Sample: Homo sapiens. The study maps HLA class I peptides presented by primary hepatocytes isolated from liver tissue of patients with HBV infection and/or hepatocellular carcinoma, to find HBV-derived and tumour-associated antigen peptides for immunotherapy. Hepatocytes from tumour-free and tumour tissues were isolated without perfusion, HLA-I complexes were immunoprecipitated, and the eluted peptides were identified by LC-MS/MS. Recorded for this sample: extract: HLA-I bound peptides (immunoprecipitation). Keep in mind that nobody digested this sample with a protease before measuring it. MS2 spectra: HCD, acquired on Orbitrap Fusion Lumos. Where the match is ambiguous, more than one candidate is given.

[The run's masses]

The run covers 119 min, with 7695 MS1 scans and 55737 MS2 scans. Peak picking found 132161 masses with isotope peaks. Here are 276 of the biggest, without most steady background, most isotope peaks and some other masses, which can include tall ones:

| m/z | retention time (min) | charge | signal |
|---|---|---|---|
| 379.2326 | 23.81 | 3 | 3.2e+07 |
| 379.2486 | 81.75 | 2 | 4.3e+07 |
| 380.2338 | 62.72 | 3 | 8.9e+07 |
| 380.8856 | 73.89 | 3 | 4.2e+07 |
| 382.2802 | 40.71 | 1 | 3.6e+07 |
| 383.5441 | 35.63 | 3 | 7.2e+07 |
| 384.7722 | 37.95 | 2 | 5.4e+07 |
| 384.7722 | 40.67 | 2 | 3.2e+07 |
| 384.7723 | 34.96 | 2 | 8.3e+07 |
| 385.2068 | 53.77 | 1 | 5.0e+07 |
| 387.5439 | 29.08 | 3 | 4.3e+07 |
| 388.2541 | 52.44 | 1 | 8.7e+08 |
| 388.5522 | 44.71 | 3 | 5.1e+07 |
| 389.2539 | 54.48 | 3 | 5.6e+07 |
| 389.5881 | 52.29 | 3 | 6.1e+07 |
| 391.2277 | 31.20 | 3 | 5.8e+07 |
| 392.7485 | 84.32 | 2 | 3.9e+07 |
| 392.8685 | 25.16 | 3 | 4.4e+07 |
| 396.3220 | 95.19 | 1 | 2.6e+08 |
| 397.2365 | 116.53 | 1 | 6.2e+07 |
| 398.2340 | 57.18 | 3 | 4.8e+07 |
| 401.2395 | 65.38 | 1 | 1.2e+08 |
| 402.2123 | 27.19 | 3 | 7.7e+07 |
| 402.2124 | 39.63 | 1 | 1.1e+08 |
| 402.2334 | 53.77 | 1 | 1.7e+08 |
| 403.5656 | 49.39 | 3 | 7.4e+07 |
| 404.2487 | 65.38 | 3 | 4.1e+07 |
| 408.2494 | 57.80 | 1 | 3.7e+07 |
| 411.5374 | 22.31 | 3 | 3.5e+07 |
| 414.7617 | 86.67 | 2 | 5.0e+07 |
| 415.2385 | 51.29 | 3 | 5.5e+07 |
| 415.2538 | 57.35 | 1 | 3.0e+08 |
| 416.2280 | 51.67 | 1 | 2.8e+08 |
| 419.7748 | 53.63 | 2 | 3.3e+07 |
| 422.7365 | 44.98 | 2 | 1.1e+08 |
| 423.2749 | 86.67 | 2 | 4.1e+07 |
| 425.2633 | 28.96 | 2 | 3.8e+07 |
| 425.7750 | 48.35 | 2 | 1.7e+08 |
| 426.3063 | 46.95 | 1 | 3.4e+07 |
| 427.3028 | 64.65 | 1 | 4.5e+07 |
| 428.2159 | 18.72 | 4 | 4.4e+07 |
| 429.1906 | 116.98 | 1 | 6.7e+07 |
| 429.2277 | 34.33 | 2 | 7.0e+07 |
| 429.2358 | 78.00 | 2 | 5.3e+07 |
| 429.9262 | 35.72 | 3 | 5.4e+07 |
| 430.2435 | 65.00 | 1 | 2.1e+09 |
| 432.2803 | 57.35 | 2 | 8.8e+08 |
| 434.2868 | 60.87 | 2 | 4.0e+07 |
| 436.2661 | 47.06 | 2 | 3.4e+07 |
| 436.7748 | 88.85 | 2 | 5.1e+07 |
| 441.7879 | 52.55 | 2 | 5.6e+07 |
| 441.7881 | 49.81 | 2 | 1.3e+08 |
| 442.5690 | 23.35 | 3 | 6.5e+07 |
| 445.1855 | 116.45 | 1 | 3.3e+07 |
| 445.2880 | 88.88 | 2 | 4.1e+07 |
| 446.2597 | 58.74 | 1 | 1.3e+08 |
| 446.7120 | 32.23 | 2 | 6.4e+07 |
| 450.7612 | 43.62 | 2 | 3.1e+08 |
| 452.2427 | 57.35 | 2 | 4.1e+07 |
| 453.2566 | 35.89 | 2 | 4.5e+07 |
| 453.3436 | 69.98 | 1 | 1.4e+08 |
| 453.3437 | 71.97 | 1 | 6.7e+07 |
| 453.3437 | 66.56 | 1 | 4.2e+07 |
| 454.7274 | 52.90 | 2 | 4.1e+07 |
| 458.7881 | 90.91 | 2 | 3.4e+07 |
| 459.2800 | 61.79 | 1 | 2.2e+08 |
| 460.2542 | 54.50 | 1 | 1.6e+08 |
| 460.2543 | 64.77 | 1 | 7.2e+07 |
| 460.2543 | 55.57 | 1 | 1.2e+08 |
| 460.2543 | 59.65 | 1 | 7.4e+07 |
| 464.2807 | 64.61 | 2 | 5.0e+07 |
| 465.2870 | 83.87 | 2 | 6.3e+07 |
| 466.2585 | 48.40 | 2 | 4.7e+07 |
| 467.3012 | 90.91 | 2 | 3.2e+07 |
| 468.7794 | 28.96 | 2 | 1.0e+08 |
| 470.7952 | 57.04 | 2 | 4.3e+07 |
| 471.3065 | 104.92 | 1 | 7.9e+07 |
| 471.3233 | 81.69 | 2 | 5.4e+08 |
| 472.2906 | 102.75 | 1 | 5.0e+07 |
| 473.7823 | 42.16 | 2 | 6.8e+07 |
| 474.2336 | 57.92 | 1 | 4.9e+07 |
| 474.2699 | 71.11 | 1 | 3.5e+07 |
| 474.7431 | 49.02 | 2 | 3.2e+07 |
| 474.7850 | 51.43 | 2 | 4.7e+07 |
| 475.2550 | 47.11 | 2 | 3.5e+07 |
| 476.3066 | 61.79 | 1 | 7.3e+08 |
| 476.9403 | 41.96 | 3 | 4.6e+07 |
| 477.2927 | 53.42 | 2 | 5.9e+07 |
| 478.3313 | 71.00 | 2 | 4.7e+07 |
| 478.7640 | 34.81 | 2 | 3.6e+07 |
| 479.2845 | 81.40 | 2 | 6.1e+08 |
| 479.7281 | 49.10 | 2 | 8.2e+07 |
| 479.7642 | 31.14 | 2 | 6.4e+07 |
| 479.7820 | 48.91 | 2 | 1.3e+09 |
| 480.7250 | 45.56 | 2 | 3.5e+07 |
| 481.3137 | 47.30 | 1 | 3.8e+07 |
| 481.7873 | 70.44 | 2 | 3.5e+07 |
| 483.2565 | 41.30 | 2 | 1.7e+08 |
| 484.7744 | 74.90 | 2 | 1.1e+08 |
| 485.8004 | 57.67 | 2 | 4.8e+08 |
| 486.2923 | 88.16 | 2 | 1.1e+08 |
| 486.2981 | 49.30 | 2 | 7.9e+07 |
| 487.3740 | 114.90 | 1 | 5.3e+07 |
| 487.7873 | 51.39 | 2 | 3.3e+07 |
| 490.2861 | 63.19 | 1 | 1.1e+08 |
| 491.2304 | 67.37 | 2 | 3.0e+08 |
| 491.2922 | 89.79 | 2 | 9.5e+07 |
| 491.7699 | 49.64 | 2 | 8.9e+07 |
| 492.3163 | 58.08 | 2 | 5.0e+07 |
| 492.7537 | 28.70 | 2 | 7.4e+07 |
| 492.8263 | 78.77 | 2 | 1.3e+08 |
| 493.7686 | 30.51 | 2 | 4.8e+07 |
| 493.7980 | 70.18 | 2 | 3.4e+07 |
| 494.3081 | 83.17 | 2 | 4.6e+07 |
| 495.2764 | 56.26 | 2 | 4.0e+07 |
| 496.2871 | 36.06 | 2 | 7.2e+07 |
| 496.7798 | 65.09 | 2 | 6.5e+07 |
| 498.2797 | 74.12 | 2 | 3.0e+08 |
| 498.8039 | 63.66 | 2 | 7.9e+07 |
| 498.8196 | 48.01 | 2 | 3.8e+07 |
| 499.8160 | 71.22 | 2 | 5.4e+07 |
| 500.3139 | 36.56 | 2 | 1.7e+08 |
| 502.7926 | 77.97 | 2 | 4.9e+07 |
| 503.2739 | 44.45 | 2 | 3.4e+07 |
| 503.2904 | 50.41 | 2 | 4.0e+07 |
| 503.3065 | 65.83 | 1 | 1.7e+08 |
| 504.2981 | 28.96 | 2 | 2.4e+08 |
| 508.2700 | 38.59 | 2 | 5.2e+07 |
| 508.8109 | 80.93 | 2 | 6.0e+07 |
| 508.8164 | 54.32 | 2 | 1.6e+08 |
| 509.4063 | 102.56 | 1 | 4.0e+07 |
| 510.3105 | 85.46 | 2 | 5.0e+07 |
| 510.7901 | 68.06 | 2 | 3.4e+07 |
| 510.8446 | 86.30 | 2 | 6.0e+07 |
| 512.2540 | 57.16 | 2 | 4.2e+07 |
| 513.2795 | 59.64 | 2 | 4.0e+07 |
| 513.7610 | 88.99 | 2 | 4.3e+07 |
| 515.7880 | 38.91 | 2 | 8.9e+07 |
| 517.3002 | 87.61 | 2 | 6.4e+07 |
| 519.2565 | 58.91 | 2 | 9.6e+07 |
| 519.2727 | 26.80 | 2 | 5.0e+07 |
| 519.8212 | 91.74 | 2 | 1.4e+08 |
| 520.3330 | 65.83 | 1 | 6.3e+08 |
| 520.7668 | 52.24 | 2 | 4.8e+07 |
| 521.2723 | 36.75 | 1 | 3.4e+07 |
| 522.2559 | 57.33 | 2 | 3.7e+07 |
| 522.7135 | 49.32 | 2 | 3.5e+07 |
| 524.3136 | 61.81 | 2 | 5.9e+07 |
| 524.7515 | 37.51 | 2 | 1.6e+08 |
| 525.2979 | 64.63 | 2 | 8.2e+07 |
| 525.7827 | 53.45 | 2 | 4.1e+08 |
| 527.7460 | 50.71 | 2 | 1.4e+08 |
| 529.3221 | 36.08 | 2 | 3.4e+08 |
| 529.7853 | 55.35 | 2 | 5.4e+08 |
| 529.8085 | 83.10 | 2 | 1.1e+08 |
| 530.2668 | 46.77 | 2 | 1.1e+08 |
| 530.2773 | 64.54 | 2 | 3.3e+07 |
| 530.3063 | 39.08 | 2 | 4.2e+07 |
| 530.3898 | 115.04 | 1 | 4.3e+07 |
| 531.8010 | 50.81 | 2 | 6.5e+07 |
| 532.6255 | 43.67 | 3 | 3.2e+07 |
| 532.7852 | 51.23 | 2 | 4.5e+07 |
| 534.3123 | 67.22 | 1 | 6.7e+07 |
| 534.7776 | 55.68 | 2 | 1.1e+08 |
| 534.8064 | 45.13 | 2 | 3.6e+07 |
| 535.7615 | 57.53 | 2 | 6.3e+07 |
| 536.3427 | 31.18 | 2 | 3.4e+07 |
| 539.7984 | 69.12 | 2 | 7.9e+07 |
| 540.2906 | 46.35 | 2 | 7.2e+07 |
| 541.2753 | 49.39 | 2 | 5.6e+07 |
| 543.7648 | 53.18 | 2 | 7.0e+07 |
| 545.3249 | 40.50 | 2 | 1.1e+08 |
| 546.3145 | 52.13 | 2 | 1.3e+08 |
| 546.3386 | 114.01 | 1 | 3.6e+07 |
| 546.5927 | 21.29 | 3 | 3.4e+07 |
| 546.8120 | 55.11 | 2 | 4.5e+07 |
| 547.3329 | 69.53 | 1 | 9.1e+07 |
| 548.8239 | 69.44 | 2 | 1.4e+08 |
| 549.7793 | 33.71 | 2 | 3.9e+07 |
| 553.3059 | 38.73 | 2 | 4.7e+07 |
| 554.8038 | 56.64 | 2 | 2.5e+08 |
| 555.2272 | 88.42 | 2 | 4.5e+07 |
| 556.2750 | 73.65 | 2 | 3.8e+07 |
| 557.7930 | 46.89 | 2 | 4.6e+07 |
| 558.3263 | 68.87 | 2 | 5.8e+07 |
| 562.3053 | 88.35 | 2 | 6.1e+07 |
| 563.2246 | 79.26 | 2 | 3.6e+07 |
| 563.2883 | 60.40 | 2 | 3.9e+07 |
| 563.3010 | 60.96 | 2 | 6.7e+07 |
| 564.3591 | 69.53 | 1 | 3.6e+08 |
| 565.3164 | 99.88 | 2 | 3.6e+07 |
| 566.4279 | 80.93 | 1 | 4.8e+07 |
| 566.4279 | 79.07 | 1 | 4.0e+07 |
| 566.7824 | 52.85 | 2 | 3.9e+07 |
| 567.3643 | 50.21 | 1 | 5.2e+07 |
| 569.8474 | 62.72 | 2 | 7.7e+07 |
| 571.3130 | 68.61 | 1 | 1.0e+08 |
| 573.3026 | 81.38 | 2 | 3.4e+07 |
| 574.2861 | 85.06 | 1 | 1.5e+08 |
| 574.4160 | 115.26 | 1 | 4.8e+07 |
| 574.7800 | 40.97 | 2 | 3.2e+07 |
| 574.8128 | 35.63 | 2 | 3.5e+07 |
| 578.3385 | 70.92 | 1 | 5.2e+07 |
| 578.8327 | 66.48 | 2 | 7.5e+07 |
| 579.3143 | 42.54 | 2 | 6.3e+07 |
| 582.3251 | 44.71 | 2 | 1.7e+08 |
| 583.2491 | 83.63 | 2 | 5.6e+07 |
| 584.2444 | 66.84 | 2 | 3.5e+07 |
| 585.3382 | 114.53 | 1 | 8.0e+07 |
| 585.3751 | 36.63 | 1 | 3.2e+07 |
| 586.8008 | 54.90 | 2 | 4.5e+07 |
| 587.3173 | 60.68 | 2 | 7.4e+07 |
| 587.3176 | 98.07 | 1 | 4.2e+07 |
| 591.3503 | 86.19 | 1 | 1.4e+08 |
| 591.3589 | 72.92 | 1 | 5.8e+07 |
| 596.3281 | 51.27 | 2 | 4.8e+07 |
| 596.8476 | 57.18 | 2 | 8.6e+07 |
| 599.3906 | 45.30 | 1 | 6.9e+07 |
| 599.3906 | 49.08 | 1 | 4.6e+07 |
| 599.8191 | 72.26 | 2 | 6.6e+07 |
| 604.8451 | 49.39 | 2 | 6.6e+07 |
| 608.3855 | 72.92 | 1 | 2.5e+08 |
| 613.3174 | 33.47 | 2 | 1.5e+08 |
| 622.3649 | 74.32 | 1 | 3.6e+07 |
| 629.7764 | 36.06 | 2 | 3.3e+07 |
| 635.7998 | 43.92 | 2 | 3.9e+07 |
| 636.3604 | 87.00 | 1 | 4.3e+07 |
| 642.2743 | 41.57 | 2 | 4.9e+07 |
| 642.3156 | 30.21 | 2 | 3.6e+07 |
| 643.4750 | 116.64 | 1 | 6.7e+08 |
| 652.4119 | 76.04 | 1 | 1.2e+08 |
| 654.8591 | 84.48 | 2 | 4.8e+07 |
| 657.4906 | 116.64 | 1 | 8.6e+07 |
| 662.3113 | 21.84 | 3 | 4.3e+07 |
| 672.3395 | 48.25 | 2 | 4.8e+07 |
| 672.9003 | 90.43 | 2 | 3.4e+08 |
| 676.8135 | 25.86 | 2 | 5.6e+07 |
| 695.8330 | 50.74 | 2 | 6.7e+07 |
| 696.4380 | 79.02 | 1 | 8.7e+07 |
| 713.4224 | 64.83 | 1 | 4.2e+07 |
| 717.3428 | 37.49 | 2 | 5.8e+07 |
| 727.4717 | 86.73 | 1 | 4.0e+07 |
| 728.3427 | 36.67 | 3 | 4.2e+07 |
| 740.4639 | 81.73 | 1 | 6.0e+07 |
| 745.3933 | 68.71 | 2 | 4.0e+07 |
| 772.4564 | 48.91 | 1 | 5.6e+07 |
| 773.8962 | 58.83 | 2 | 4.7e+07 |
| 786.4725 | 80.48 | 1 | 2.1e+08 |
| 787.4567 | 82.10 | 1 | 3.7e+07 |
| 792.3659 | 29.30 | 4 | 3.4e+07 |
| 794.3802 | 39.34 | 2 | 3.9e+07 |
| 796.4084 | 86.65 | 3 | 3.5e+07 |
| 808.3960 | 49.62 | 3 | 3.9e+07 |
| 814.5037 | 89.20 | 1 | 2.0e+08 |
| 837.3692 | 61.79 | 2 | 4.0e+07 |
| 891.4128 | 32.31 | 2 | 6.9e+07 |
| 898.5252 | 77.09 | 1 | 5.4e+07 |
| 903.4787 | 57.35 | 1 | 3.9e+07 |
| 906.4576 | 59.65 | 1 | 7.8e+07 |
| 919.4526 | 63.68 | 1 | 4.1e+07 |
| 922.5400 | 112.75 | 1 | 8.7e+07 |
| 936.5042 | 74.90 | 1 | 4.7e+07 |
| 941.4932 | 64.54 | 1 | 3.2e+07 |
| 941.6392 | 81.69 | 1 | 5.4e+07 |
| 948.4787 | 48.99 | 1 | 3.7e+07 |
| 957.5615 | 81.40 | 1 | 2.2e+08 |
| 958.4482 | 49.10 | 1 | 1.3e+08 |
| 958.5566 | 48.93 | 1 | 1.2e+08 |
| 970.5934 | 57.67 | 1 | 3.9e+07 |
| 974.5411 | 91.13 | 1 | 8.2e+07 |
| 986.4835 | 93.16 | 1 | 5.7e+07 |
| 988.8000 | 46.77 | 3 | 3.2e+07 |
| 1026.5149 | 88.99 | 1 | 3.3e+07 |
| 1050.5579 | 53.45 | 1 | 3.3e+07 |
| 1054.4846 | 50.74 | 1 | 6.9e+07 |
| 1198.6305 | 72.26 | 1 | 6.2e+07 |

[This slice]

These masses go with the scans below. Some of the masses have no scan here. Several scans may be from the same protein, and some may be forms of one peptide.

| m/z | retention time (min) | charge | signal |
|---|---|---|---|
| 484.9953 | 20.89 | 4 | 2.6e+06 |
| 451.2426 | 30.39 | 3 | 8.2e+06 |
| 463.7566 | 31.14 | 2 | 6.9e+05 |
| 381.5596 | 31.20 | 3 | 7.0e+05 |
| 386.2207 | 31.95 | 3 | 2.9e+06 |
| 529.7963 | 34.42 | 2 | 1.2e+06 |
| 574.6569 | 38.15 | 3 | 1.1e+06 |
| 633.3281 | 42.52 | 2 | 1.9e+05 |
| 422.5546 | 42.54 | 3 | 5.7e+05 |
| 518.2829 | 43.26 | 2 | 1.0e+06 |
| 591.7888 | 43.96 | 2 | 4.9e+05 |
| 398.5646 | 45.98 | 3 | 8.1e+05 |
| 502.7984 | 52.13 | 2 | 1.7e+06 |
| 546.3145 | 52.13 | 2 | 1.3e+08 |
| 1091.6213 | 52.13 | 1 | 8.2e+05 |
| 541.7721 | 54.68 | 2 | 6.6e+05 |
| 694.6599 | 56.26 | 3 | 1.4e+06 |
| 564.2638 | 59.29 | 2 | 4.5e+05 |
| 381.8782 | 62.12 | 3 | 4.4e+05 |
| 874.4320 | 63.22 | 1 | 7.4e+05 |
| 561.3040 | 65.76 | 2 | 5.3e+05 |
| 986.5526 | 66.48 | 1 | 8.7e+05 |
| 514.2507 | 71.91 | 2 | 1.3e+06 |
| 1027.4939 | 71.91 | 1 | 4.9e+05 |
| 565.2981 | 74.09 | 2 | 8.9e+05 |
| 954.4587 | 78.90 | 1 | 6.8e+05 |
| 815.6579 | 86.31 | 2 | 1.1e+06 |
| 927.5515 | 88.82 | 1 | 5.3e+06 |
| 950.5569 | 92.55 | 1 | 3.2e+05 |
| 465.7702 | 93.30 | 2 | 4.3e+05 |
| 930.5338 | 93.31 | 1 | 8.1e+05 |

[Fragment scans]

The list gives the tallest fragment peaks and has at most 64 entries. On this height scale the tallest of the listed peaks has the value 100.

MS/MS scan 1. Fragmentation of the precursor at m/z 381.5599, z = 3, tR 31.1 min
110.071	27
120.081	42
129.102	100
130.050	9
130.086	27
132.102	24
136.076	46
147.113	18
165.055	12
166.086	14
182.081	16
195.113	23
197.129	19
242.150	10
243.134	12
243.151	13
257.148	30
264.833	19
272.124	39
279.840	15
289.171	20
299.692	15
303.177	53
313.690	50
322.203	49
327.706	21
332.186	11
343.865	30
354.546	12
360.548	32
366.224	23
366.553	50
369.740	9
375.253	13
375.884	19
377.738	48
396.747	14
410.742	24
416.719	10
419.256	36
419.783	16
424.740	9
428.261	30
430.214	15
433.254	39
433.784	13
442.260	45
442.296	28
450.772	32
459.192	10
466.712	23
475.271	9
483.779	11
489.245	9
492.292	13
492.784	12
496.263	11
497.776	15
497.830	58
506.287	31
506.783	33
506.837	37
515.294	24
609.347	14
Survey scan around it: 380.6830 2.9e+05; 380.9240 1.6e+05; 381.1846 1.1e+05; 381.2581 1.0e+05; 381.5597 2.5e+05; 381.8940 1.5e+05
Peptide matches:
* RARELKEQL [almost certain]
Protein: A-kinase anchor protein 13 (AKAP13, Q12802)
Labelled peaks: 313.690 is b5++, 377.738 is b6++, 442.260 is b7++, 433.254 is b7-H2O++, 506.287 is b8++, 257.148 is b4++, 132.102 is y1+, 375.884 is precursor-NH3+++, 497.776 is b8-NH3++, 609.347 is b5-NH3+, 243.134 is y2-NH3+, 496.263 is b4-NH3+, 242.150 is y2-H2O+

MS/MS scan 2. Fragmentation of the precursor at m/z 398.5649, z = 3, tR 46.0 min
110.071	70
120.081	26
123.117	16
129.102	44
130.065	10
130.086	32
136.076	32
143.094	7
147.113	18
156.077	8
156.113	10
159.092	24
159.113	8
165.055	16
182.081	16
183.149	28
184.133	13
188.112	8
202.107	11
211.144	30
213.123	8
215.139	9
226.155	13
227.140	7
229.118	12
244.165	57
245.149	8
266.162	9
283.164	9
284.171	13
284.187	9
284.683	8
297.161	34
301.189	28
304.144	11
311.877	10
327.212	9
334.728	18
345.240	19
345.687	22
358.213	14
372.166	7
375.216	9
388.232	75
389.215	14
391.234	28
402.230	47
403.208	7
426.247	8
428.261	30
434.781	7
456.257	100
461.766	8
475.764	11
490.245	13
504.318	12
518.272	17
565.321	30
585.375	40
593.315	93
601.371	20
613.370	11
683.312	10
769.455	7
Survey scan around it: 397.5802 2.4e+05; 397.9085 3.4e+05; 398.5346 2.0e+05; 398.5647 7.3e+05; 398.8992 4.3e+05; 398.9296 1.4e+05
Peptide matches:
* RGLEHPLFPK [almost certain]
Protein: SLIT-ROBO Rho GTPase-activating protein 2 (SRGAP2, O75044)
Labelled peaks: 456.257 is b4+, 593.315 is b5+, 110.071 is imm H, 244.165 is y2+, 402.230 is b7++, 129.102 is y1-H2O+, 297.161 is b5++, 130.086 is y1-NH3+, 211.144 is internal PL, 565.321 is a5+, 428.261 is a4+, 183.149 is internal PL-CO, 301.189 is y5++, 391.234 is y3+, 120.081 is imm F, 345.687 is b6++, 601.371 is y5+, 147.113 is y1+, 358.213 is internal PLF, 226.155 is y2-H2O+, 504.318 is y4+, 475.764 is b8++, 327.212 is b3+, 227.140 is y2-NH3+

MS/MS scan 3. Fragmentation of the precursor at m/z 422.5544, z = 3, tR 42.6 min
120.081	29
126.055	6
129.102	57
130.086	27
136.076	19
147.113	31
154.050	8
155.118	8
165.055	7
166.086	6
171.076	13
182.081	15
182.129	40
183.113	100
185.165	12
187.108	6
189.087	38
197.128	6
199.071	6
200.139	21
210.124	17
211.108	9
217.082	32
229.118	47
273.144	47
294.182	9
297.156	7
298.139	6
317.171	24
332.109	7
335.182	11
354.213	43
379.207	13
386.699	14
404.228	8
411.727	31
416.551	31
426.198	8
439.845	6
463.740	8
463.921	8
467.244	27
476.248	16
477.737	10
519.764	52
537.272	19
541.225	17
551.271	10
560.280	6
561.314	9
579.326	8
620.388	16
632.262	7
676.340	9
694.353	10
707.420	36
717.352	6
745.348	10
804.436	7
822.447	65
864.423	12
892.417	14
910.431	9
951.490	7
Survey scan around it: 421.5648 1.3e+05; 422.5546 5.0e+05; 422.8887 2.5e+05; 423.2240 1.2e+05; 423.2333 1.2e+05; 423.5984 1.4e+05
Peptide matches:
* QVSEDSGRLFK [almost certain]
Protein: SLIT-ROBO Rho GTPase-activating protein 2 (SRGAP2, O75044) (or a close relative)
Labelled peaks: 822.447 is y7+, 129.102 is y1-H2O+, 519.764 is y9++, 354.213 is y6++, 189.087 is internal SE-CO, 707.420 is y6+, 217.082 is internal SE, 147.113 is y1+, 416.551 is precursor-H2O+++, 411.727 is y7++, 120.081 is imm F, 130.086 is y1-NH3+, 467.244 is y8-H2O++, 200.139 is a2+, 541.225 is b5-H2O+, 210.124 is b2-H2O+, 620.388 is y5+, 476.248 is y8++, 477.737 is b9-H2O++, 551.271 is b10-H2O++, 294.182 is y2+, 211.108 is b2-NH3+, 426.198 is b4-H2O+, 804.436 is y7-H2O+, 332.109 is internal SED, 297.156 is b3-H2O+, 951.490 is y8+, 199.071 is internal SE-H2O, 560.280 is b10++, 298.139 is b3-NH3+, 187.108 is internal VS

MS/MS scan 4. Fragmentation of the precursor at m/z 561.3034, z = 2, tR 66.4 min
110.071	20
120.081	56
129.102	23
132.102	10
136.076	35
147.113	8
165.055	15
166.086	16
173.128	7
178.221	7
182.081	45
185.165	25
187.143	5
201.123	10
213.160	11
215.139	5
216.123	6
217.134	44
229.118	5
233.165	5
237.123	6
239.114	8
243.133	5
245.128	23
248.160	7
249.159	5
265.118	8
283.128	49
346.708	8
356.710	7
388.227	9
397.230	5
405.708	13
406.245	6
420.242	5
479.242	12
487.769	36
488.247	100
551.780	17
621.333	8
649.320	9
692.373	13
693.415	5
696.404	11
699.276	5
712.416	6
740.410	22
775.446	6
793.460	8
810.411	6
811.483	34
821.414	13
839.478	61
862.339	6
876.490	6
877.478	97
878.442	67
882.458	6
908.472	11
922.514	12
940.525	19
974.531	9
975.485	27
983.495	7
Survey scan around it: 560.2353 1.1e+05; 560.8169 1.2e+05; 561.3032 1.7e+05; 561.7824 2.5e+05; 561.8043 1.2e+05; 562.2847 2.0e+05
Peptide matches:
* FPPREIVTY [almost certain]
Protein: Cytoplasmic dynein 1 intermediate chain 2 (DYNC1I2, Q13409)
Labelled peaks: 877.478 is y7+, 839.478 is b7+, 120.081 is imm F, 283.128 is y2+, 182.081 is y1+, 217.134 is a2+, 487.769 is y8++, 136.076 is imm Y, 811.483 is a7+, 185.165 is internal IV-CO, 245.128 is b2+, 740.410 is b6+, 940.525 is b8+, 922.514 is b8-H2O+, 696.404 is internal PREIVT, 213.160 is internal IV, 201.123 is internal VT, 974.531 is y8+, 265.118 is y2-H2O+, 173.128 is internal VT-CO, 712.416 is a6+, 243.133 is internal EI, 420.242 is b7++, 215.139 is internal EI-CO
Looks chimeric with: FPGEAERVAF, 2+, precursor 561.78. Ions: 166.086 is y1+, 237.123 is y2+, 621.333 is y5+, 692.373 is y6+, 821.414 is y7+, 878.442 is y8+, 975.485 is y9+

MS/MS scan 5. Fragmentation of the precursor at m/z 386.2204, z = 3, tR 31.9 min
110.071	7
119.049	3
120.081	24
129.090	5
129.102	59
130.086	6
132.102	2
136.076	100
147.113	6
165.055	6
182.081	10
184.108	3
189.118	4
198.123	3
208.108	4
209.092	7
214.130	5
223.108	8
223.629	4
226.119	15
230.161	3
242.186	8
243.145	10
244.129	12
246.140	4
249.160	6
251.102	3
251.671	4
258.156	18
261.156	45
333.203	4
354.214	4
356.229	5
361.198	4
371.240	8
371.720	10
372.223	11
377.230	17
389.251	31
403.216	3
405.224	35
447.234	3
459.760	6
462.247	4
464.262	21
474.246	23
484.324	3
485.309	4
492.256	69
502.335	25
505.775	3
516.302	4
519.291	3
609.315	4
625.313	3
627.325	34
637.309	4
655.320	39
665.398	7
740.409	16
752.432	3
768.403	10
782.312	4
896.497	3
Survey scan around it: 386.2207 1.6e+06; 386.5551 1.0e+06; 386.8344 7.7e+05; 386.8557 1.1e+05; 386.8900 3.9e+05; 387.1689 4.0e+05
Peptide matches:
* RTFSYIKNK [almost certain]
Protein: A-kinase anchor protein 13 (AKAP13, Q12802)
Labelled peaks: 136.076 is imm Y, 492.256 is b4+, 129.102 is y1-H2O+, 261.156 is y2+, 655.320 is b5+, 405.224 is b3+, 627.325 is a5+, 389.251 is y3+, 502.335 is y4+, 120.081 is imm F, 474.246 is b4-H2O+, 464.262 is a4+, 258.156 is b2+, 377.230 is a3+, 740.409 is a6+, 244.129 is y2-NH3+, 372.223 is y3-NH3+, 243.145 is y2-H2O+, 768.403 is b6+, 223.108 is internal SY-CO, 371.240 is y3-H2O+, 242.186 is internal IK, 665.398 is y5+, 147.113 is y1+, 130.086 is y1-NH3+, 356.229 is internal IKN, 333.203 is y5++, 637.309 is b5-H2O+, 485.309 is y4-NH3+, 251.671 is y4++, 230.161 is a2+, 251.102 is internal SY, 752.432 is y6+, 896.497 is b7+, 505.775 is b8++, 484.324 is y4-H2O+, 519.291 is internal YIKN

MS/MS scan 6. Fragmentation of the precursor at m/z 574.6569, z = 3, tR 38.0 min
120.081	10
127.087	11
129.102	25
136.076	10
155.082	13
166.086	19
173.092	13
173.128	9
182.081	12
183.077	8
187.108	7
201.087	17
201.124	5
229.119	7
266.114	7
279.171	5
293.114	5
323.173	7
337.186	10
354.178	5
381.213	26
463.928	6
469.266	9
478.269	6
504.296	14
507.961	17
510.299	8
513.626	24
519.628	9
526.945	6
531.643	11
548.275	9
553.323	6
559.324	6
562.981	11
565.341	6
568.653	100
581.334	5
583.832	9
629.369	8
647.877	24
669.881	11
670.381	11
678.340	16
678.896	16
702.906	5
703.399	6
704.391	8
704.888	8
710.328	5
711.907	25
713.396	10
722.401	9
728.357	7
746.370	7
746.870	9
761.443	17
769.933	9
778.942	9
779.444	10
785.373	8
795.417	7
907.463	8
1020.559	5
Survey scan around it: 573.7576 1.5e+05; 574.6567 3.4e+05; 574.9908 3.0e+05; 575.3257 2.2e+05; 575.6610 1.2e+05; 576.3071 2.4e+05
Peptide matches: no confident match

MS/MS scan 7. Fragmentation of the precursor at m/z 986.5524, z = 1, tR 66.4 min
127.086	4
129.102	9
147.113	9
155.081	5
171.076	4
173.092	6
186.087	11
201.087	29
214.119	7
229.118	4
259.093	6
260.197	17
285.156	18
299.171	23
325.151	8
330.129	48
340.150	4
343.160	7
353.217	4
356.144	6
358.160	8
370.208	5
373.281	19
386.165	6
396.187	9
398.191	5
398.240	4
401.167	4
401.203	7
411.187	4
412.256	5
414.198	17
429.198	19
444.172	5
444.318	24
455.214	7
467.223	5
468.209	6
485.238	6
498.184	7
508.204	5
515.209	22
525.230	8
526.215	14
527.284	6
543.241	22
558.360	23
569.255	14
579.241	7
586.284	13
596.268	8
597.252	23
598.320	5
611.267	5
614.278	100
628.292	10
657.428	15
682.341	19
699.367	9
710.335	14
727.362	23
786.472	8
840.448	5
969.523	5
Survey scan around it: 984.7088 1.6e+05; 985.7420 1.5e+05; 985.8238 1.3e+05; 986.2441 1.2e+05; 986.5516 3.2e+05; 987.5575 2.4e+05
Peptide matches:
* AEEVNAILK [almost certain]
Protein: Receptor-type tyrosine-protein phosphatase N2 (PTPRN2, Q92932) (or a close relative)
Labelled peaks: 614.278 is b6+, 330.129 is b3+, 201.087 is b2+, 444.318 is y4+, 597.252 is b6-NH3+, 727.362 is b7+, 558.360 is y5+, 299.171 is internal NAI, 543.241 is b5+, 429.198 is b4+, 373.281 is y3+, 285.156 is internal VNA, 414.198 is internal EVNA, 260.197 is y2+, 657.428 is y6+, 526.215 is b5-NH3+, 710.335 is b7-NH3+, 586.284 is a6+, 186.087 is internal NA, 147.113 is y1+, 129.102 is y1-H2O+, 699.367 is a7+, 596.268 is b6-H2O+, 325.151 is internal EVN-H2O, 786.472 is y7+, 525.230 is b5-H2O+, 358.160 is internal EEV, 343.160 is internal EVN, 214.119 is internal VN, 401.203 is a4+, 173.092 is a2+, 259.093 is internal EE, 412.256 is internal NAIL, 969.523 is precursor-NH3+, 840.448 is b8+, 229.118 is internal EV, 398.240 is internal VNAI, 411.187 is b4-H2O+, 340.150 is internal EEV-H2O

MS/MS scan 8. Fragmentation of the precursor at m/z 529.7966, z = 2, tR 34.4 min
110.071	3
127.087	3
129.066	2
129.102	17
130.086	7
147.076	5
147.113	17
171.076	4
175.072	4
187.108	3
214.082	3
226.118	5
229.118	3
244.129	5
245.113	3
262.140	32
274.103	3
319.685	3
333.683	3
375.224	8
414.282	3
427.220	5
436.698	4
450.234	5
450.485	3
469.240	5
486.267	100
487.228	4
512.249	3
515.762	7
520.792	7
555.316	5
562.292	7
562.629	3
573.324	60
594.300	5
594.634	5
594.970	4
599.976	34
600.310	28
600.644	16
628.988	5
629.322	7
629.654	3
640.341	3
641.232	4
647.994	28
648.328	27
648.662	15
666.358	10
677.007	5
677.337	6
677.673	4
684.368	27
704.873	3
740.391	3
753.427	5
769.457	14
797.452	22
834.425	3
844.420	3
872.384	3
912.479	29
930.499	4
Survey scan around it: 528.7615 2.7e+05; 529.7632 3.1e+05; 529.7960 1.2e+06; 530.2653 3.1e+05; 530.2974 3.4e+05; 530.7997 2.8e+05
Peptide matches:
* RITDPTIDK [almost certain]
Protein: Lysine-specific histone demethylase 2 (KDM1B, Q8NB78)
Labelled peaks: 486.267 is b4+, 573.324 is y5+, 262.140 is y2+, 912.479 is b8+, 684.368 is b6+, 797.452 is b7+, 147.113 is y1+, 129.102 is y1-H2O+, 769.457 is a7+, 666.358 is b6-H2O+, 375.224 is y3+, 130.086 is y1-NH3+, 520.792 is precursor-H2O++, 555.316 is y5-H2O+, 244.129 is y2-H2O+, 469.240 is b4-NH3+, 427.220 is internal ITDP, 333.683 is b6-H2O++, 245.113 is y2-NH3+, 229.118 is internal ID

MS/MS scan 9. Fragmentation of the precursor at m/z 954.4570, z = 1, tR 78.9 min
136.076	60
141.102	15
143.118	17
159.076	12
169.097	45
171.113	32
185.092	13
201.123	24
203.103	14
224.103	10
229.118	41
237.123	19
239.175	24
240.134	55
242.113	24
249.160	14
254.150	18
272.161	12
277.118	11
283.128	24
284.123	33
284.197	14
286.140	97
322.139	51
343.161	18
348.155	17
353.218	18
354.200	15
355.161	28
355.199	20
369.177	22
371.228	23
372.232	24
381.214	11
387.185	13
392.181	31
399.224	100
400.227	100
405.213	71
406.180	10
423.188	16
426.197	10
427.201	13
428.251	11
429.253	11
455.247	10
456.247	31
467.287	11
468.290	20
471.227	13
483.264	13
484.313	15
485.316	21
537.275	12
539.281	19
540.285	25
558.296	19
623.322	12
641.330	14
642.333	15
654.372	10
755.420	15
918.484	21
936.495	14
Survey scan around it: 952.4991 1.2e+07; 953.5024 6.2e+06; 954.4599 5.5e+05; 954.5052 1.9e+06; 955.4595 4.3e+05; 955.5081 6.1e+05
Peptide matches:
* SAYIDPAAF [highly likely]
Protein: CCAAT/enhancer-binding protein alpha (CEBPA, P49715)
Labelled peaks: 405.213 is y4+, 136.076 is imm Y, 322.139 is b3+, 237.123 is y2+, 159.076 is b2+

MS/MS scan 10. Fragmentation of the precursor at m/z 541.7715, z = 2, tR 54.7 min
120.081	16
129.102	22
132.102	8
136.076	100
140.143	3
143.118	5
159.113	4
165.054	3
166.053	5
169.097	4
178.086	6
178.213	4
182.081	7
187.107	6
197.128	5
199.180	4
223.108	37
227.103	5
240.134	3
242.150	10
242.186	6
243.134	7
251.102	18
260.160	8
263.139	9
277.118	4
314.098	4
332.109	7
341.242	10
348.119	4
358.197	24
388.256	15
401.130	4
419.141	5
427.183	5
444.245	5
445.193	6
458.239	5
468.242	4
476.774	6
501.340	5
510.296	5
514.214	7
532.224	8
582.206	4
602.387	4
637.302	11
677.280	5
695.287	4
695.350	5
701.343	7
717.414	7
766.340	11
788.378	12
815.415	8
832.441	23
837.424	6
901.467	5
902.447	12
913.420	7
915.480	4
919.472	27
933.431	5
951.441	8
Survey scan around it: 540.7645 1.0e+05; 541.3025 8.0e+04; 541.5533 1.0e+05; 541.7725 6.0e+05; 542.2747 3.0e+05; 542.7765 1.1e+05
Peptide matches:
* YSDDTLKQL [almost certain]
Protein: Mitochondrial enolase superfamily member 1 (ENOSF1, Q7L5Y1)
Labelled peaks: 136.076 is imm Y, 223.108 is a2+, 919.472 is y8+, 832.441 is y7+, 251.102 is b2+, 388.256 is y3+, 902.447 is y8-NH3+, 242.150 is y2-H2O+, 951.441 is b8+, 132.102 is y1+, 815.415 is y7-NH3+, 260.160 is y2+, 717.414 is y6+, 243.134 is y2-NH3+, 332.109 is internal DDT, 242.186 is internal LK, 445.193 is internal DDTL, 677.280 is b6-H2O+, 901.467 is y8-H2O+, 501.340 is y4+, 933.431 is b8-H2O+, 419.141 is internal SDDT, 348.119 is b3-H2O+, 314.098 is internal DDT-H2O, 602.387 is y5+, 582.206 is b5+, 695.287 is b6+

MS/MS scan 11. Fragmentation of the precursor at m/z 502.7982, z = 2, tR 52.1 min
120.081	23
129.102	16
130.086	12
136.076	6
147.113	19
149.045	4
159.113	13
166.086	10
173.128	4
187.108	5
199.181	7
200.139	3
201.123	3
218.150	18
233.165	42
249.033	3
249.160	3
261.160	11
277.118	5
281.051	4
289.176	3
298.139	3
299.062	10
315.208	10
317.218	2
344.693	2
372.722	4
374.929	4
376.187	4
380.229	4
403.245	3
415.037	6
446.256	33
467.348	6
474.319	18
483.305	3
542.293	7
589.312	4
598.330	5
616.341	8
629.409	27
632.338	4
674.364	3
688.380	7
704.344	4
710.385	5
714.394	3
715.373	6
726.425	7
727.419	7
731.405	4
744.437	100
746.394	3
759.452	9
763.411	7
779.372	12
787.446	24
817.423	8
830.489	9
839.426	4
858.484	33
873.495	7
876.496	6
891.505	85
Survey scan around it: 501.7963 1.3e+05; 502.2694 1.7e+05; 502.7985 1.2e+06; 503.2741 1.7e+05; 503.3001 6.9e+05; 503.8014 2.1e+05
Peptide matches:
* IFDGRVVAK [almost certain]
Protein: Calcium load-activated calcium channel (TMCO1, Q9UM00)
Labelled peaks: 744.437 is y7+, 891.505 is y8+, 233.165 is a2+, 446.256 is y8++, 858.484 is b8+, 629.409 is y6+, 787.446 is b7+, 120.081 is imm F, 147.113 is y1+, 218.150 is y2+, 129.102 is y1-H2O+, 130.086 is y1-NH3+, 261.160 is b2+, 315.208 is y6++, 830.489 is a8+, 759.452 is a7+, 873.495 is y8-H2O+, 726.425 is y7-H2O+, 688.380 is b6+, 376.187 is b3+, 372.722 is y7++, 589.312 is b5+, 200.139 is y2-H2O+, 201.123 is y2-NH3+, 344.693 is b6++, 317.218 is y3+

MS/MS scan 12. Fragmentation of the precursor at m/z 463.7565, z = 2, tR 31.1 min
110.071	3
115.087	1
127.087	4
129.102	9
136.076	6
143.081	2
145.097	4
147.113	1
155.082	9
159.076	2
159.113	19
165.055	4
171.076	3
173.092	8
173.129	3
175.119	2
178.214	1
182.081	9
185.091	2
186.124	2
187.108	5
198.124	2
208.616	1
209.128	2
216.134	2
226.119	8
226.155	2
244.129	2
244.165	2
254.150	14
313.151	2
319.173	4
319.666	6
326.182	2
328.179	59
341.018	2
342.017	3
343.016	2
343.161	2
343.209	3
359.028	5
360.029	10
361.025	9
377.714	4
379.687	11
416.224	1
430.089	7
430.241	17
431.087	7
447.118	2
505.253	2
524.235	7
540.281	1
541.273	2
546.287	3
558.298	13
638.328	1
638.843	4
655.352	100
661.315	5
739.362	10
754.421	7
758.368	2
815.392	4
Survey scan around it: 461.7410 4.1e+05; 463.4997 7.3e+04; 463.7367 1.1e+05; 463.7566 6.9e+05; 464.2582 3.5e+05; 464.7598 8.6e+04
Peptide matches:
* ATVPQSPAR [almost certain]
Protein: SNF-related serine/threonine-protein kinase (SNRK, Q9NRH2)
Labelled peaks: 655.352 is y6+, 328.179 is y6++, 430.241 is y4+, 254.150 is b3-H2O+, 558.298 is y5+, 155.082 is b2-H2O+, 173.092 is b2+, 226.119 is internal PQ, 754.421 is y7+, 319.666 is y6-NH3++, 377.714 is y7++, 145.097 is a2+, 319.173 is y6-H2O++, 343.209 is y3+, 175.119 is y1+, 313.151 is internal PQS, 198.124 is internal PQ-CO, 185.091 is internal SP, 541.273 is y5-NH3+, 326.182 is y3-NH3+, 244.165 is a3+, 638.328 is y6-NH3+

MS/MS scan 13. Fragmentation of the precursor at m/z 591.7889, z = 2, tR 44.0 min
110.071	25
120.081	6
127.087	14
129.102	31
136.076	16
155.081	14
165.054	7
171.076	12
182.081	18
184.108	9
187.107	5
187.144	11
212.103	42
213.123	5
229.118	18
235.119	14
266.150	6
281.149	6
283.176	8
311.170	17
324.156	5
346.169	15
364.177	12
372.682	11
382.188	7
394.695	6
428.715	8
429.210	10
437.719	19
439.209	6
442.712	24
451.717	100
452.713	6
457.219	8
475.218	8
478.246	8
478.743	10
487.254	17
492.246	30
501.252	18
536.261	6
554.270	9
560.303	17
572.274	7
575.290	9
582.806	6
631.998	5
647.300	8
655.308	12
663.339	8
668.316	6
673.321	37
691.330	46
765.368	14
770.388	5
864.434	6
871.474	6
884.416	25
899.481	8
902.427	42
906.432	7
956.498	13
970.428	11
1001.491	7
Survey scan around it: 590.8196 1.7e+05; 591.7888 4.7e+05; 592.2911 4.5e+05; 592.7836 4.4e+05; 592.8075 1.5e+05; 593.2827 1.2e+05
Peptide matches:
* HPFHATPNVY [almost certain]
Protein: Histone-lysine N-methyltransferase EZH1 (EZH1, Q92800)
Labelled peaks: 451.717 is b8++, 691.330 is b6+, 902.427 is b8+, 212.103 is internal PN, 673.321 is b6-H2O+, 492.246 is y4+, 884.416 is b8-H2O+, 110.071 is imm H, 442.712 is b8-H2O++, 182.081 is y1+, 501.252 is b9++, 311.170 is internal PNV, 136.076 is imm Y, 346.169 is b6++, 235.119 is b2+, 364.177 is b3-H2O+, 554.270 is internal PFHAT, 184.108 is internal PN-CO, 663.339 is a6+, 647.300 is y6-NH3+, 457.219 is internal FHAT, 475.218 is y4-NH3+, 1001.491 is b9+, 382.188 is b3+, 572.274 is b5-H2O+, 394.695 is b7++, 281.149 is y2+, 120.081 is imm F

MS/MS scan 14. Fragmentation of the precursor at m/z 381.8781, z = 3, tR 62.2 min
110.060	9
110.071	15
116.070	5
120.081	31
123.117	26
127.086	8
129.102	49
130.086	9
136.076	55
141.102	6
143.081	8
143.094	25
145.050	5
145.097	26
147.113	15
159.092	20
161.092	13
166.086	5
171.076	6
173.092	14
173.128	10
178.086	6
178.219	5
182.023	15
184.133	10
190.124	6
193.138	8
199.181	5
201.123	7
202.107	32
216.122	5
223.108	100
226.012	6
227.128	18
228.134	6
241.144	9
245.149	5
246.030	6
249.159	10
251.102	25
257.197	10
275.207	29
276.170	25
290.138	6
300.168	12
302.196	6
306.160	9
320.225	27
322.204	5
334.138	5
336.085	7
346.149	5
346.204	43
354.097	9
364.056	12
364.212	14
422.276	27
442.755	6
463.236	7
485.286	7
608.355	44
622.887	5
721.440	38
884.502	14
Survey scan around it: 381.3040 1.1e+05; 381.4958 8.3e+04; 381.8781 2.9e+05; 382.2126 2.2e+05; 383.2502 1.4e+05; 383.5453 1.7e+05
Peptide matches:
* ATSYLWFKK [almost certain]
Protein: Surfeit locus protein 1 (SURF1, Q15526)
Labelled peaks: 136.076 is imm Y, 129.102 is y1-H2O+, 608.355 is y4+, 721.440 is y5+, 120.081 is imm F, 275.207 is y2+, 422.276 is y3+, 145.097 is a2+, 159.092 is imm W, 147.113 is y1+, 884.502 is y6+, 173.092 is b2+, 257.197 is y2-H2O+, 130.086 is y1-NH3+, 463.236 is internal YLW, 442.755 is y6++

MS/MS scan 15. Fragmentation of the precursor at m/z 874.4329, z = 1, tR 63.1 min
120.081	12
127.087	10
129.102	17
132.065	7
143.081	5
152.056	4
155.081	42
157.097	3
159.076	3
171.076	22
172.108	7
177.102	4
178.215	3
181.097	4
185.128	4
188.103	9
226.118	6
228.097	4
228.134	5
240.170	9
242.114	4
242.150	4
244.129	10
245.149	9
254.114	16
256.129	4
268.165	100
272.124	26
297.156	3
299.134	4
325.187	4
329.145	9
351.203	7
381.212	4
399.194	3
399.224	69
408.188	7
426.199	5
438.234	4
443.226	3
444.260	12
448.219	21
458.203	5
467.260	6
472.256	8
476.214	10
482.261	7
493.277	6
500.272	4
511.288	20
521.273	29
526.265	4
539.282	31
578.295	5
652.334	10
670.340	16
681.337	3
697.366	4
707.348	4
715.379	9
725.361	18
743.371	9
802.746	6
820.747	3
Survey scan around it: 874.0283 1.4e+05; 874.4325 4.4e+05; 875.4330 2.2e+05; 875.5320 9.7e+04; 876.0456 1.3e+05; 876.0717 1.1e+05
Peptide matches:
* GPAAGLEM[Oxidation]L [highly likely]
Protein: Kinesin light chain 3 (KLC3, Q6P597)
Labelled peaks: 155.081 is b2+, 521.273 is y4+, 127.087 is a2+, 408.188 is y3+, 467.260 is b6+, 226.118 is b3+, 578.295 is y5+, 297.156 is b4+
Looks chimeric with: SPGSPLVSM, 1+, precursor 874.43. Ions: 242.114 is b3+, 329.145 is b4+, 426.199 is b5+, 539.282 is b6+

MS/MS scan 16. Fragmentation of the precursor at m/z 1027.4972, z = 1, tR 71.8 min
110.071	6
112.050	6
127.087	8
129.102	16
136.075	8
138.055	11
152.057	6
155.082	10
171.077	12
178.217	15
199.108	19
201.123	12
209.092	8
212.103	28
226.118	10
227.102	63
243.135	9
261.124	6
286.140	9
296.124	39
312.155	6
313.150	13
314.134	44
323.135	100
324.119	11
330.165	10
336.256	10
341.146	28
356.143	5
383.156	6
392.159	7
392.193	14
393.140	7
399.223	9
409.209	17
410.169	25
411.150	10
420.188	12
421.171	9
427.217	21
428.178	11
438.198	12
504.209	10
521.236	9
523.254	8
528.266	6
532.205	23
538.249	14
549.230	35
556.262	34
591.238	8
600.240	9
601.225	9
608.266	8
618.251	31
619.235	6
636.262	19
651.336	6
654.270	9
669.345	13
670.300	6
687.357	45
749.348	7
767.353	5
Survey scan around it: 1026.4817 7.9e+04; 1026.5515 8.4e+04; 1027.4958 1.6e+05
Peptide matches:
* EPNPESLEL [almost certain]
Protein: Hypoxia-inducible factor 1-alpha (HIF1A, Q16665)
Labelled peaks: 227.102 is b2+, 687.357 is y6+, 314.134 is internal PES, 296.124 is internal PES-H2O, 549.230 is b5-H2O+, 556.262 is internal PESLE, 341.146 is b3+, 427.217 is internal PESL, 199.108 is a2+, 636.262 is b6-H2O+, 313.150 is a3+, 669.345 is y6-H2O+, 420.188 is b4-H2O+, 438.198 is b4+, 428.178 is internal NPES, 330.165 is internal ESL, 654.270 is b6+, 243.135 is y2-H2O+, 421.171 is b4-NH3+, 749.348 is b7-H2O+, 312.155 is internal ESL-H2O, 767.353 is b7+

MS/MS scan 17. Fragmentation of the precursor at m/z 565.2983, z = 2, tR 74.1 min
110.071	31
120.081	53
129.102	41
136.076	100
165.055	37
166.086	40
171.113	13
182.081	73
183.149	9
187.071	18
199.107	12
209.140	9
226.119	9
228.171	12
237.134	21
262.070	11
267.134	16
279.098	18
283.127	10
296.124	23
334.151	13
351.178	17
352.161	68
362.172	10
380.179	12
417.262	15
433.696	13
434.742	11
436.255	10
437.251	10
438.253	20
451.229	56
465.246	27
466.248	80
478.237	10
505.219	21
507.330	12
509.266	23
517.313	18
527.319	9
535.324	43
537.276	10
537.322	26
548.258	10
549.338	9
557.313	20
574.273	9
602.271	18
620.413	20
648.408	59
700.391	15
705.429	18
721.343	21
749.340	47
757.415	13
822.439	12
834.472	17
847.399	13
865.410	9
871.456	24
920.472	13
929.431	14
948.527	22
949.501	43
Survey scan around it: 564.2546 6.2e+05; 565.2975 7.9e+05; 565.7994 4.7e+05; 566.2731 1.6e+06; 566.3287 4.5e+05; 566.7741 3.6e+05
Peptide matches:
* [Gln->pyro-Glu]-QPVKVLGENY [almost certain]
Protein: 116 kDa U5 small nuclear ribonucleoprotein component (EFTUD2, Q15029)
Labelled peaks: 136.076 is imm Y, 466.248 is b9-NH3++, 182.081 is y1+, 648.408 is b6+, 535.324 is b5+, 296.124 is y2+, 620.413 is a6+, 517.313 is b5-H2O+, 705.429 is b7+, 279.098 is y2-NH3+, 834.472 is b8+, 822.439 is y7+, 507.330 is a5+, 436.255 is b4+

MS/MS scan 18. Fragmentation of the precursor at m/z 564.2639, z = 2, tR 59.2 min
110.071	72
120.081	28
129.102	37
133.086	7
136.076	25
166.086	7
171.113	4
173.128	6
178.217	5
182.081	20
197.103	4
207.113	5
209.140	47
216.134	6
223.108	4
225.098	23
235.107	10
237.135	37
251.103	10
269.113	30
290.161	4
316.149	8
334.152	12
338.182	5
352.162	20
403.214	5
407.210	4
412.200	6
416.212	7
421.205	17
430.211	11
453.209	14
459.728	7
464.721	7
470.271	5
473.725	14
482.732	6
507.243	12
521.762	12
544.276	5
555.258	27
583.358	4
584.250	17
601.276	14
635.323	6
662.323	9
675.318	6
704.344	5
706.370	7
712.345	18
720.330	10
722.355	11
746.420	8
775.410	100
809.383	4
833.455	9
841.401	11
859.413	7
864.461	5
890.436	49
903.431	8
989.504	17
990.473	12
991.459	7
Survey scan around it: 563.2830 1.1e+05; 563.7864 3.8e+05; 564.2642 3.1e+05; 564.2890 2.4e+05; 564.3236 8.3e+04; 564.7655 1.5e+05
Peptide matches:
* HSLDMKFSY [almost certain]
Protein: Hypoxia-inducible factor 1-alpha (HIF1A, Q16665)
Labelled peaks: 110.071 is imm H, 269.113 is y2+, 120.081 is imm F, 555.258 is precursor-H2O++, 136.076 is imm Y, 225.098 is b2+, 182.081 is y1+, 712.345 is b6+, 421.205 is b7-H2O++, 584.250 is b5+, 473.725 is b8++, 453.209 is b4+, 841.401 is b7-H2O+, 430.211 is b7++, 235.107 is internal FS, 251.103 is y2-H2O+, 316.149 is internal SLD, 903.431 is y7+, 464.721 is b8-H2O++, 859.413 is b7+, 675.318 is y5+, 544.276 is y4+, 207.113 is internal FS-CO, 338.182 is b3+, 197.103 is a2+, 407.210 is internal MKF
Looks chimeric with: RVVDIYSKF, 2+, precursor 563.82. Ions: 166.086 is y1+, 470.271 is b4+, 583.358 is b5+, 746.420 is b6+, 833.455 is b7+

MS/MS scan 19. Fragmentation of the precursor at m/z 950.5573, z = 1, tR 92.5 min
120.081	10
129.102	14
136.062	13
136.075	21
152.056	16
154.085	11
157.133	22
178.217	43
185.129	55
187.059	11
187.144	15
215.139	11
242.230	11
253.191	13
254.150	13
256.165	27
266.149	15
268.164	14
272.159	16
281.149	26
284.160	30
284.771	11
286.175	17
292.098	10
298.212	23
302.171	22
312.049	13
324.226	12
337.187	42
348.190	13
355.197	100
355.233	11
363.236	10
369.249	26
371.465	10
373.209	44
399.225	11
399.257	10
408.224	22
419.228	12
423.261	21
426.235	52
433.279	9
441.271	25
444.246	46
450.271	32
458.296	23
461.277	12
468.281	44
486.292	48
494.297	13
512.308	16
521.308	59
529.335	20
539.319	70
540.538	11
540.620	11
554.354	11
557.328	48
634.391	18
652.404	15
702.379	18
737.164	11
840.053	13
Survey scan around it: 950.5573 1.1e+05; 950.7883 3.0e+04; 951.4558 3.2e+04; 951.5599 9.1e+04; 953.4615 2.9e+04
Peptide matches:
* ALSTLALYV [almost certain]
Protein: BOS complex subunit TMEM147 (TMEM147, Q9BVK8)
Labelled peaks: 355.197 is b4-H2O+, 539.319 is b6-H2O+, 185.129 is b2+, 557.328 is b6+, 486.292 is b5+, 468.281 is b5-H2O+, 373.209 is b4+, 284.160 is internal LST-H2O, 281.149 is y2+, 458.296 is a5+, 298.212 is internal LAL, 157.133 is a2+, 302.171 is internal LST, 136.075 is imm Y, 529.335 is a6+, 286.175 is internal TLA, 272.159 is b3+, 652.404 is b7-H2O+, 268.164 is internal TLA-H2O, 348.190 is internal ALY, 461.277 is internal LALY, 399.257 is internal TLAL

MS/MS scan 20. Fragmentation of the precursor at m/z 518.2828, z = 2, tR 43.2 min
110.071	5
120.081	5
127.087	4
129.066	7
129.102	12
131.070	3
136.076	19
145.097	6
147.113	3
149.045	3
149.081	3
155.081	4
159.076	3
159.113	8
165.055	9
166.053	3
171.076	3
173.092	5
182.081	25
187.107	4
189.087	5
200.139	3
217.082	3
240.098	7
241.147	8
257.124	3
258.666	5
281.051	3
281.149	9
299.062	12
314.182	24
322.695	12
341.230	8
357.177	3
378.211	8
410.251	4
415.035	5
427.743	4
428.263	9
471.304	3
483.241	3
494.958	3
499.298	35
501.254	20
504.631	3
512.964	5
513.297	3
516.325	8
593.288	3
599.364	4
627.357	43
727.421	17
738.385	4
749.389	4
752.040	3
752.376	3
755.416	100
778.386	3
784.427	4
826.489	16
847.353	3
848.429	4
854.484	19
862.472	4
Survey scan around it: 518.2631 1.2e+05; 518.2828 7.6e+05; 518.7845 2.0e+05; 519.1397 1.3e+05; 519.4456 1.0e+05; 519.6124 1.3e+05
Peptide matches:
* RAISAQQVY [almost certain]
Protein: Enhancer of polycomb homolog 1 (EPC1, Q9H2F5)
Labelled peaks: 755.416 is b7+, 627.357 is b6+, 499.298 is b5+, 182.081 is y1+, 314.182 is b6++, 136.076 is imm Y, 854.484 is b8+, 727.421 is a7+, 826.489 is a8+, 281.149 is y2+, 428.263 is b4+, 241.147 is b5-H2O++, 378.211 is b7++, 341.230 is b3+, 599.364 is a6+, 427.743 is b8++, 738.385 is b7-NH3+, 410.251 is b4-H2O+, 257.124 is internal QQ, 471.304 is a5+, 159.076 is internal SA

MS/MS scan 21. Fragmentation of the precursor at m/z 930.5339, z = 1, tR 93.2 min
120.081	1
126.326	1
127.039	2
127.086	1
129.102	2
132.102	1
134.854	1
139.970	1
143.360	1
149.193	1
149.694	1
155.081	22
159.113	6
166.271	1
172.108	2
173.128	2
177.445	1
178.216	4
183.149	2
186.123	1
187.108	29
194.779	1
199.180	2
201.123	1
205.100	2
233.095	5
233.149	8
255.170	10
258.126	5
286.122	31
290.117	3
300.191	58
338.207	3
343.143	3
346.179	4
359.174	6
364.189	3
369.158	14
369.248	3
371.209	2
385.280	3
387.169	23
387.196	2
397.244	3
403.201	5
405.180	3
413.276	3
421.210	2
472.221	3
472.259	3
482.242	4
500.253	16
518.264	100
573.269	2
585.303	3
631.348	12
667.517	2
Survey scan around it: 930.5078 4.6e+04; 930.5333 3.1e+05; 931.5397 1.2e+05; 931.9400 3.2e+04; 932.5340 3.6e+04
Peptide matches:
* SVIIPGMTL [almost certain]
Protein: Tubby-related protein 3 (TULP3, O75386)
Labelled peaks: 518.264 is y5+, 300.191 is b3+, 286.122 is internal PGM, 187.108 is b2+, 387.169 is internal PGMT, 155.081 is internal PG, 500.253 is y5-H2O+, 631.348 is y6+, 233.149 is y2+, 159.113 is a2+, 403.201 is y4-H2O+, 233.095 is internal MT, 346.179 is y3-H2O+, 364.189 is y3+, 290.117 is internal GMT, 413.276 is b4+, 385.280 is a4+, 421.210 is y4+, 205.100 is internal MT-CO, 132.102 is y1+, 127.086 is internal PG-CO

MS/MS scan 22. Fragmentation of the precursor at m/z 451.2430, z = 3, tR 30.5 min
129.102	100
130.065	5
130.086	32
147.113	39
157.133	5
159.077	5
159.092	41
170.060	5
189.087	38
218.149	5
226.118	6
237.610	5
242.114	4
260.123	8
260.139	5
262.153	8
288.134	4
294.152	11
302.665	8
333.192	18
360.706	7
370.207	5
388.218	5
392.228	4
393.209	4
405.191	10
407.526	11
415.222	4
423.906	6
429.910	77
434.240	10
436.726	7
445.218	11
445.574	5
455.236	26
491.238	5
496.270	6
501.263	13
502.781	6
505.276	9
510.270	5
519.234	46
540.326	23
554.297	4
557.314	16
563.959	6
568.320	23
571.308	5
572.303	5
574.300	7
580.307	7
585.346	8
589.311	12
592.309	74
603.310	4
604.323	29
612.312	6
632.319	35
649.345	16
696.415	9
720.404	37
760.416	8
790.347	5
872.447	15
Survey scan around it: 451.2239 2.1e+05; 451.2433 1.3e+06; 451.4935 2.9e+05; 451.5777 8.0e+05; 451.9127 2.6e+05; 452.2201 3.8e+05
Peptide matches:
* RTM[Oxidation]NIKSATWK [almost certain]
Protein: Hypoxia-inducible factor 1-alpha (HIF1A, Q16665)
Labelled peaks: 129.102 is y1-H2O+, 429.910 is precursor-CH4SO+++, 592.309 is y5+, 519.234 is b4+, 159.092 is imm W, 147.113 is y1+, 720.404 is y6+, 632.319 is b5+, 130.086 is y1-NH3+, 604.323 is a5+, 455.236 is b4-CH4SO+, 568.320 is b5-CH4SO+, 333.192 is y2+, 501.263 is b9-H2O++, 589.311 is y10-H2O++, 434.240 is y3+, 405.191 is b3+, 505.276 is y4+, 696.415 is b6-CH4SO+, 260.123 is b4++, 760.416 is b6+, 574.300 is y5-H2O+, 360.706 is y6++, 159.077 is internal SA, 510.270 is b9++, 491.238 is a4+, 388.218 is internal KSAT, 260.139 is internal TW-CO, 415.222 is b7-H2O++, 603.310 is b10++, 288.134 is internal TW

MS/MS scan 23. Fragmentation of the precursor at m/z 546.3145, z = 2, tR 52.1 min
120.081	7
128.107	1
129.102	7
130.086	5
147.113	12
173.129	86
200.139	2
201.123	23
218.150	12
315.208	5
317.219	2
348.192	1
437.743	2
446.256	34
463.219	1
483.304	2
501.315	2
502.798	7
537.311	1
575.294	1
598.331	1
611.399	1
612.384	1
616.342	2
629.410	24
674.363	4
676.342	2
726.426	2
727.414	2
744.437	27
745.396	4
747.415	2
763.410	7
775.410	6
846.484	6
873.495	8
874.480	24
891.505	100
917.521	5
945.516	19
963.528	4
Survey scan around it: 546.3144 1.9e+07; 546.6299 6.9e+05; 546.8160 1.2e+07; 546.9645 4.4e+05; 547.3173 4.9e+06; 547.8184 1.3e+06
Against scan 11, the neutral mass is about 87.03 Da heavier. The peaks in common include scan 11's y1+, y2+, y3+, y6+, y6++, y7+, y8+ and y8++. Moved by the same mass: that scan's b2+ to 348.192 (b3+ here), b3+ to 463.219 (b4+ here), b5+ to 676.342 (b6+ here), b6+ to 775.410 (b7+ here), b7+ to 874.480 (b8+ here).
Peptide matches:
* SIFDGRVVAK [almost certain]
Protein: Calcium load-activated calcium channel (TMCO1, Q9UM00)
Labelled peaks: 891.505 is y8+, 173.129 is a2+, 446.256 is y8++, 744.437 is y7+, 874.480 is b8+, 629.410 is y6+, 201.123 is b2+, 945.516 is b9+, 218.150 is y2+, 147.113 is y1+, 873.495 is y8-H2O+, 120.081 is imm F, 129.102 is y1-H2O+, 502.798 is y9++, 775.410 is b7+, 846.484 is a8+, 130.086 is y1-NH3+, 315.208 is y6++, 917.521 is a9+, 200.139 is y2-H2O+, 676.342 is b6+, 317.219 is y3+, 747.415 is a7+, 727.414 is y7-NH3+, 726.426 is y7-H2O+, 437.743 is b8++, 537.311 is precursor-H2O++, 348.192 is b3+, 612.384 is y6-NH3+, 463.219 is b4+

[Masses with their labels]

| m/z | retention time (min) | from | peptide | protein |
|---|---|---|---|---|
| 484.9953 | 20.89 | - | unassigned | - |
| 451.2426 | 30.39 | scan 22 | RTM[Oxidation]NIKSATWK | HIF1A |
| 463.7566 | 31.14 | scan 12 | ATVPQSPAR | SNRK |
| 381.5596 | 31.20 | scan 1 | RARELKEQL | AKAP13 |
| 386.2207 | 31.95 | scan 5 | RTFSYIKNK | AKAP13 |
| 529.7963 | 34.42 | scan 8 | RITDPTIDK | KDM1B |
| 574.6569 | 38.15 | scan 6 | unassigned | - |
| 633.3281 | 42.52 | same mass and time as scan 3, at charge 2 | QVSEDSGRLFK | SRGAP2 (or a close relative) |
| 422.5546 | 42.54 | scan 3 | QVSEDSGRLFK | SRGAP2 (or a close relative) |
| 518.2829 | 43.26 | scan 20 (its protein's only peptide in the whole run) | RAISAQQVY | EPC1 (rests on one peptide) |
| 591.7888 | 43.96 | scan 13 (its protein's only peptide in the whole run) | HPFHATPNVY | EZH1 (rests on one peptide) |
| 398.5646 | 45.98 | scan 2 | RGLEHPLFPK | SRGAP2 |
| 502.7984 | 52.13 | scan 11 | IFDGRVVAK | TMCO1 |
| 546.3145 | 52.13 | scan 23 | SIFDGRVVAK | TMCO1 |
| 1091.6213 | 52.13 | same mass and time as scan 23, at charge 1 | SIFDGRVVAK | TMCO1 |
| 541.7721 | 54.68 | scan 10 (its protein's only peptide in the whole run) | YSDDTLKQL | ENOSF1 (rests on one peptide) |
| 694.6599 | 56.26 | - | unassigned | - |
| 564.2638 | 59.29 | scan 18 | HSLDMKFSY | HIF1A |
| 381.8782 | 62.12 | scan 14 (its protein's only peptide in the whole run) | ATSYLWFKK | SURF1 (rests on one peptide) |
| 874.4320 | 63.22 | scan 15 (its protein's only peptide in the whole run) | GPAAGLEM[Oxidation]L | KLC3 (rests on one peptide) |
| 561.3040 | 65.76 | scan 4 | FPPREIVTY | DYNC1I2 |
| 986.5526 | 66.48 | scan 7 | AEEVNAILK | PTPRN2 (or a close relative) |
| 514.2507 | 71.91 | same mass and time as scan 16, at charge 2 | EPNPESLEL | HIF1A |
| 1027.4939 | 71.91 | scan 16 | EPNPESLEL | HIF1A |
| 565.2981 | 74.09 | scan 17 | [Gln->pyro-Glu]-QPVKVLGENY | EFTUD2 |
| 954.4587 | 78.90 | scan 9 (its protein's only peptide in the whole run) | SAYIDPAAF | CEBPA (rests on one peptide) |
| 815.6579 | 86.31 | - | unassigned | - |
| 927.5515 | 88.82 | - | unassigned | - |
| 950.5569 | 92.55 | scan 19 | ALSTLALYV | TMEM147 |
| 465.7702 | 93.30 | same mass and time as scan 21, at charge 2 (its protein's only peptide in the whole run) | SVIIPGMTL | TULP3 (rests on one peptide) |
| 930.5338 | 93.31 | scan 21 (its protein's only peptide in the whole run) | SVIIPGMTL | TULP3 (rests on one peptide) |

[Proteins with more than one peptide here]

- Scans 1 and 5: 2 peptides of A-kinase anchor protein 13 (AKAP13, Q12802). These scans cover residues 1747-1755 and 2357-2365 of its 2813 residues.
- Scans 2 and 3: 2 peptides of SLIT-ROBO Rho GTPase-activating protein 2 (SRGAP2, O75044). These scans cover residues 130-140 and 570-579 of its 1071 residues. 1 of the peptides could also come from a close relative.
- Scans 11 and 23: 2 peptides of Calcium load-activated calcium channel (TMCO1, Q9UM00). These scans cover residues 158-167 of its 239 residues.
- Scans 16, 18 and 22: 3 peptides of Hypoxia-inducible factor 1-alpha (HIF1A, Q16665). These scans cover residues 180-190, 246-254 and 479-487 of its 826 residues.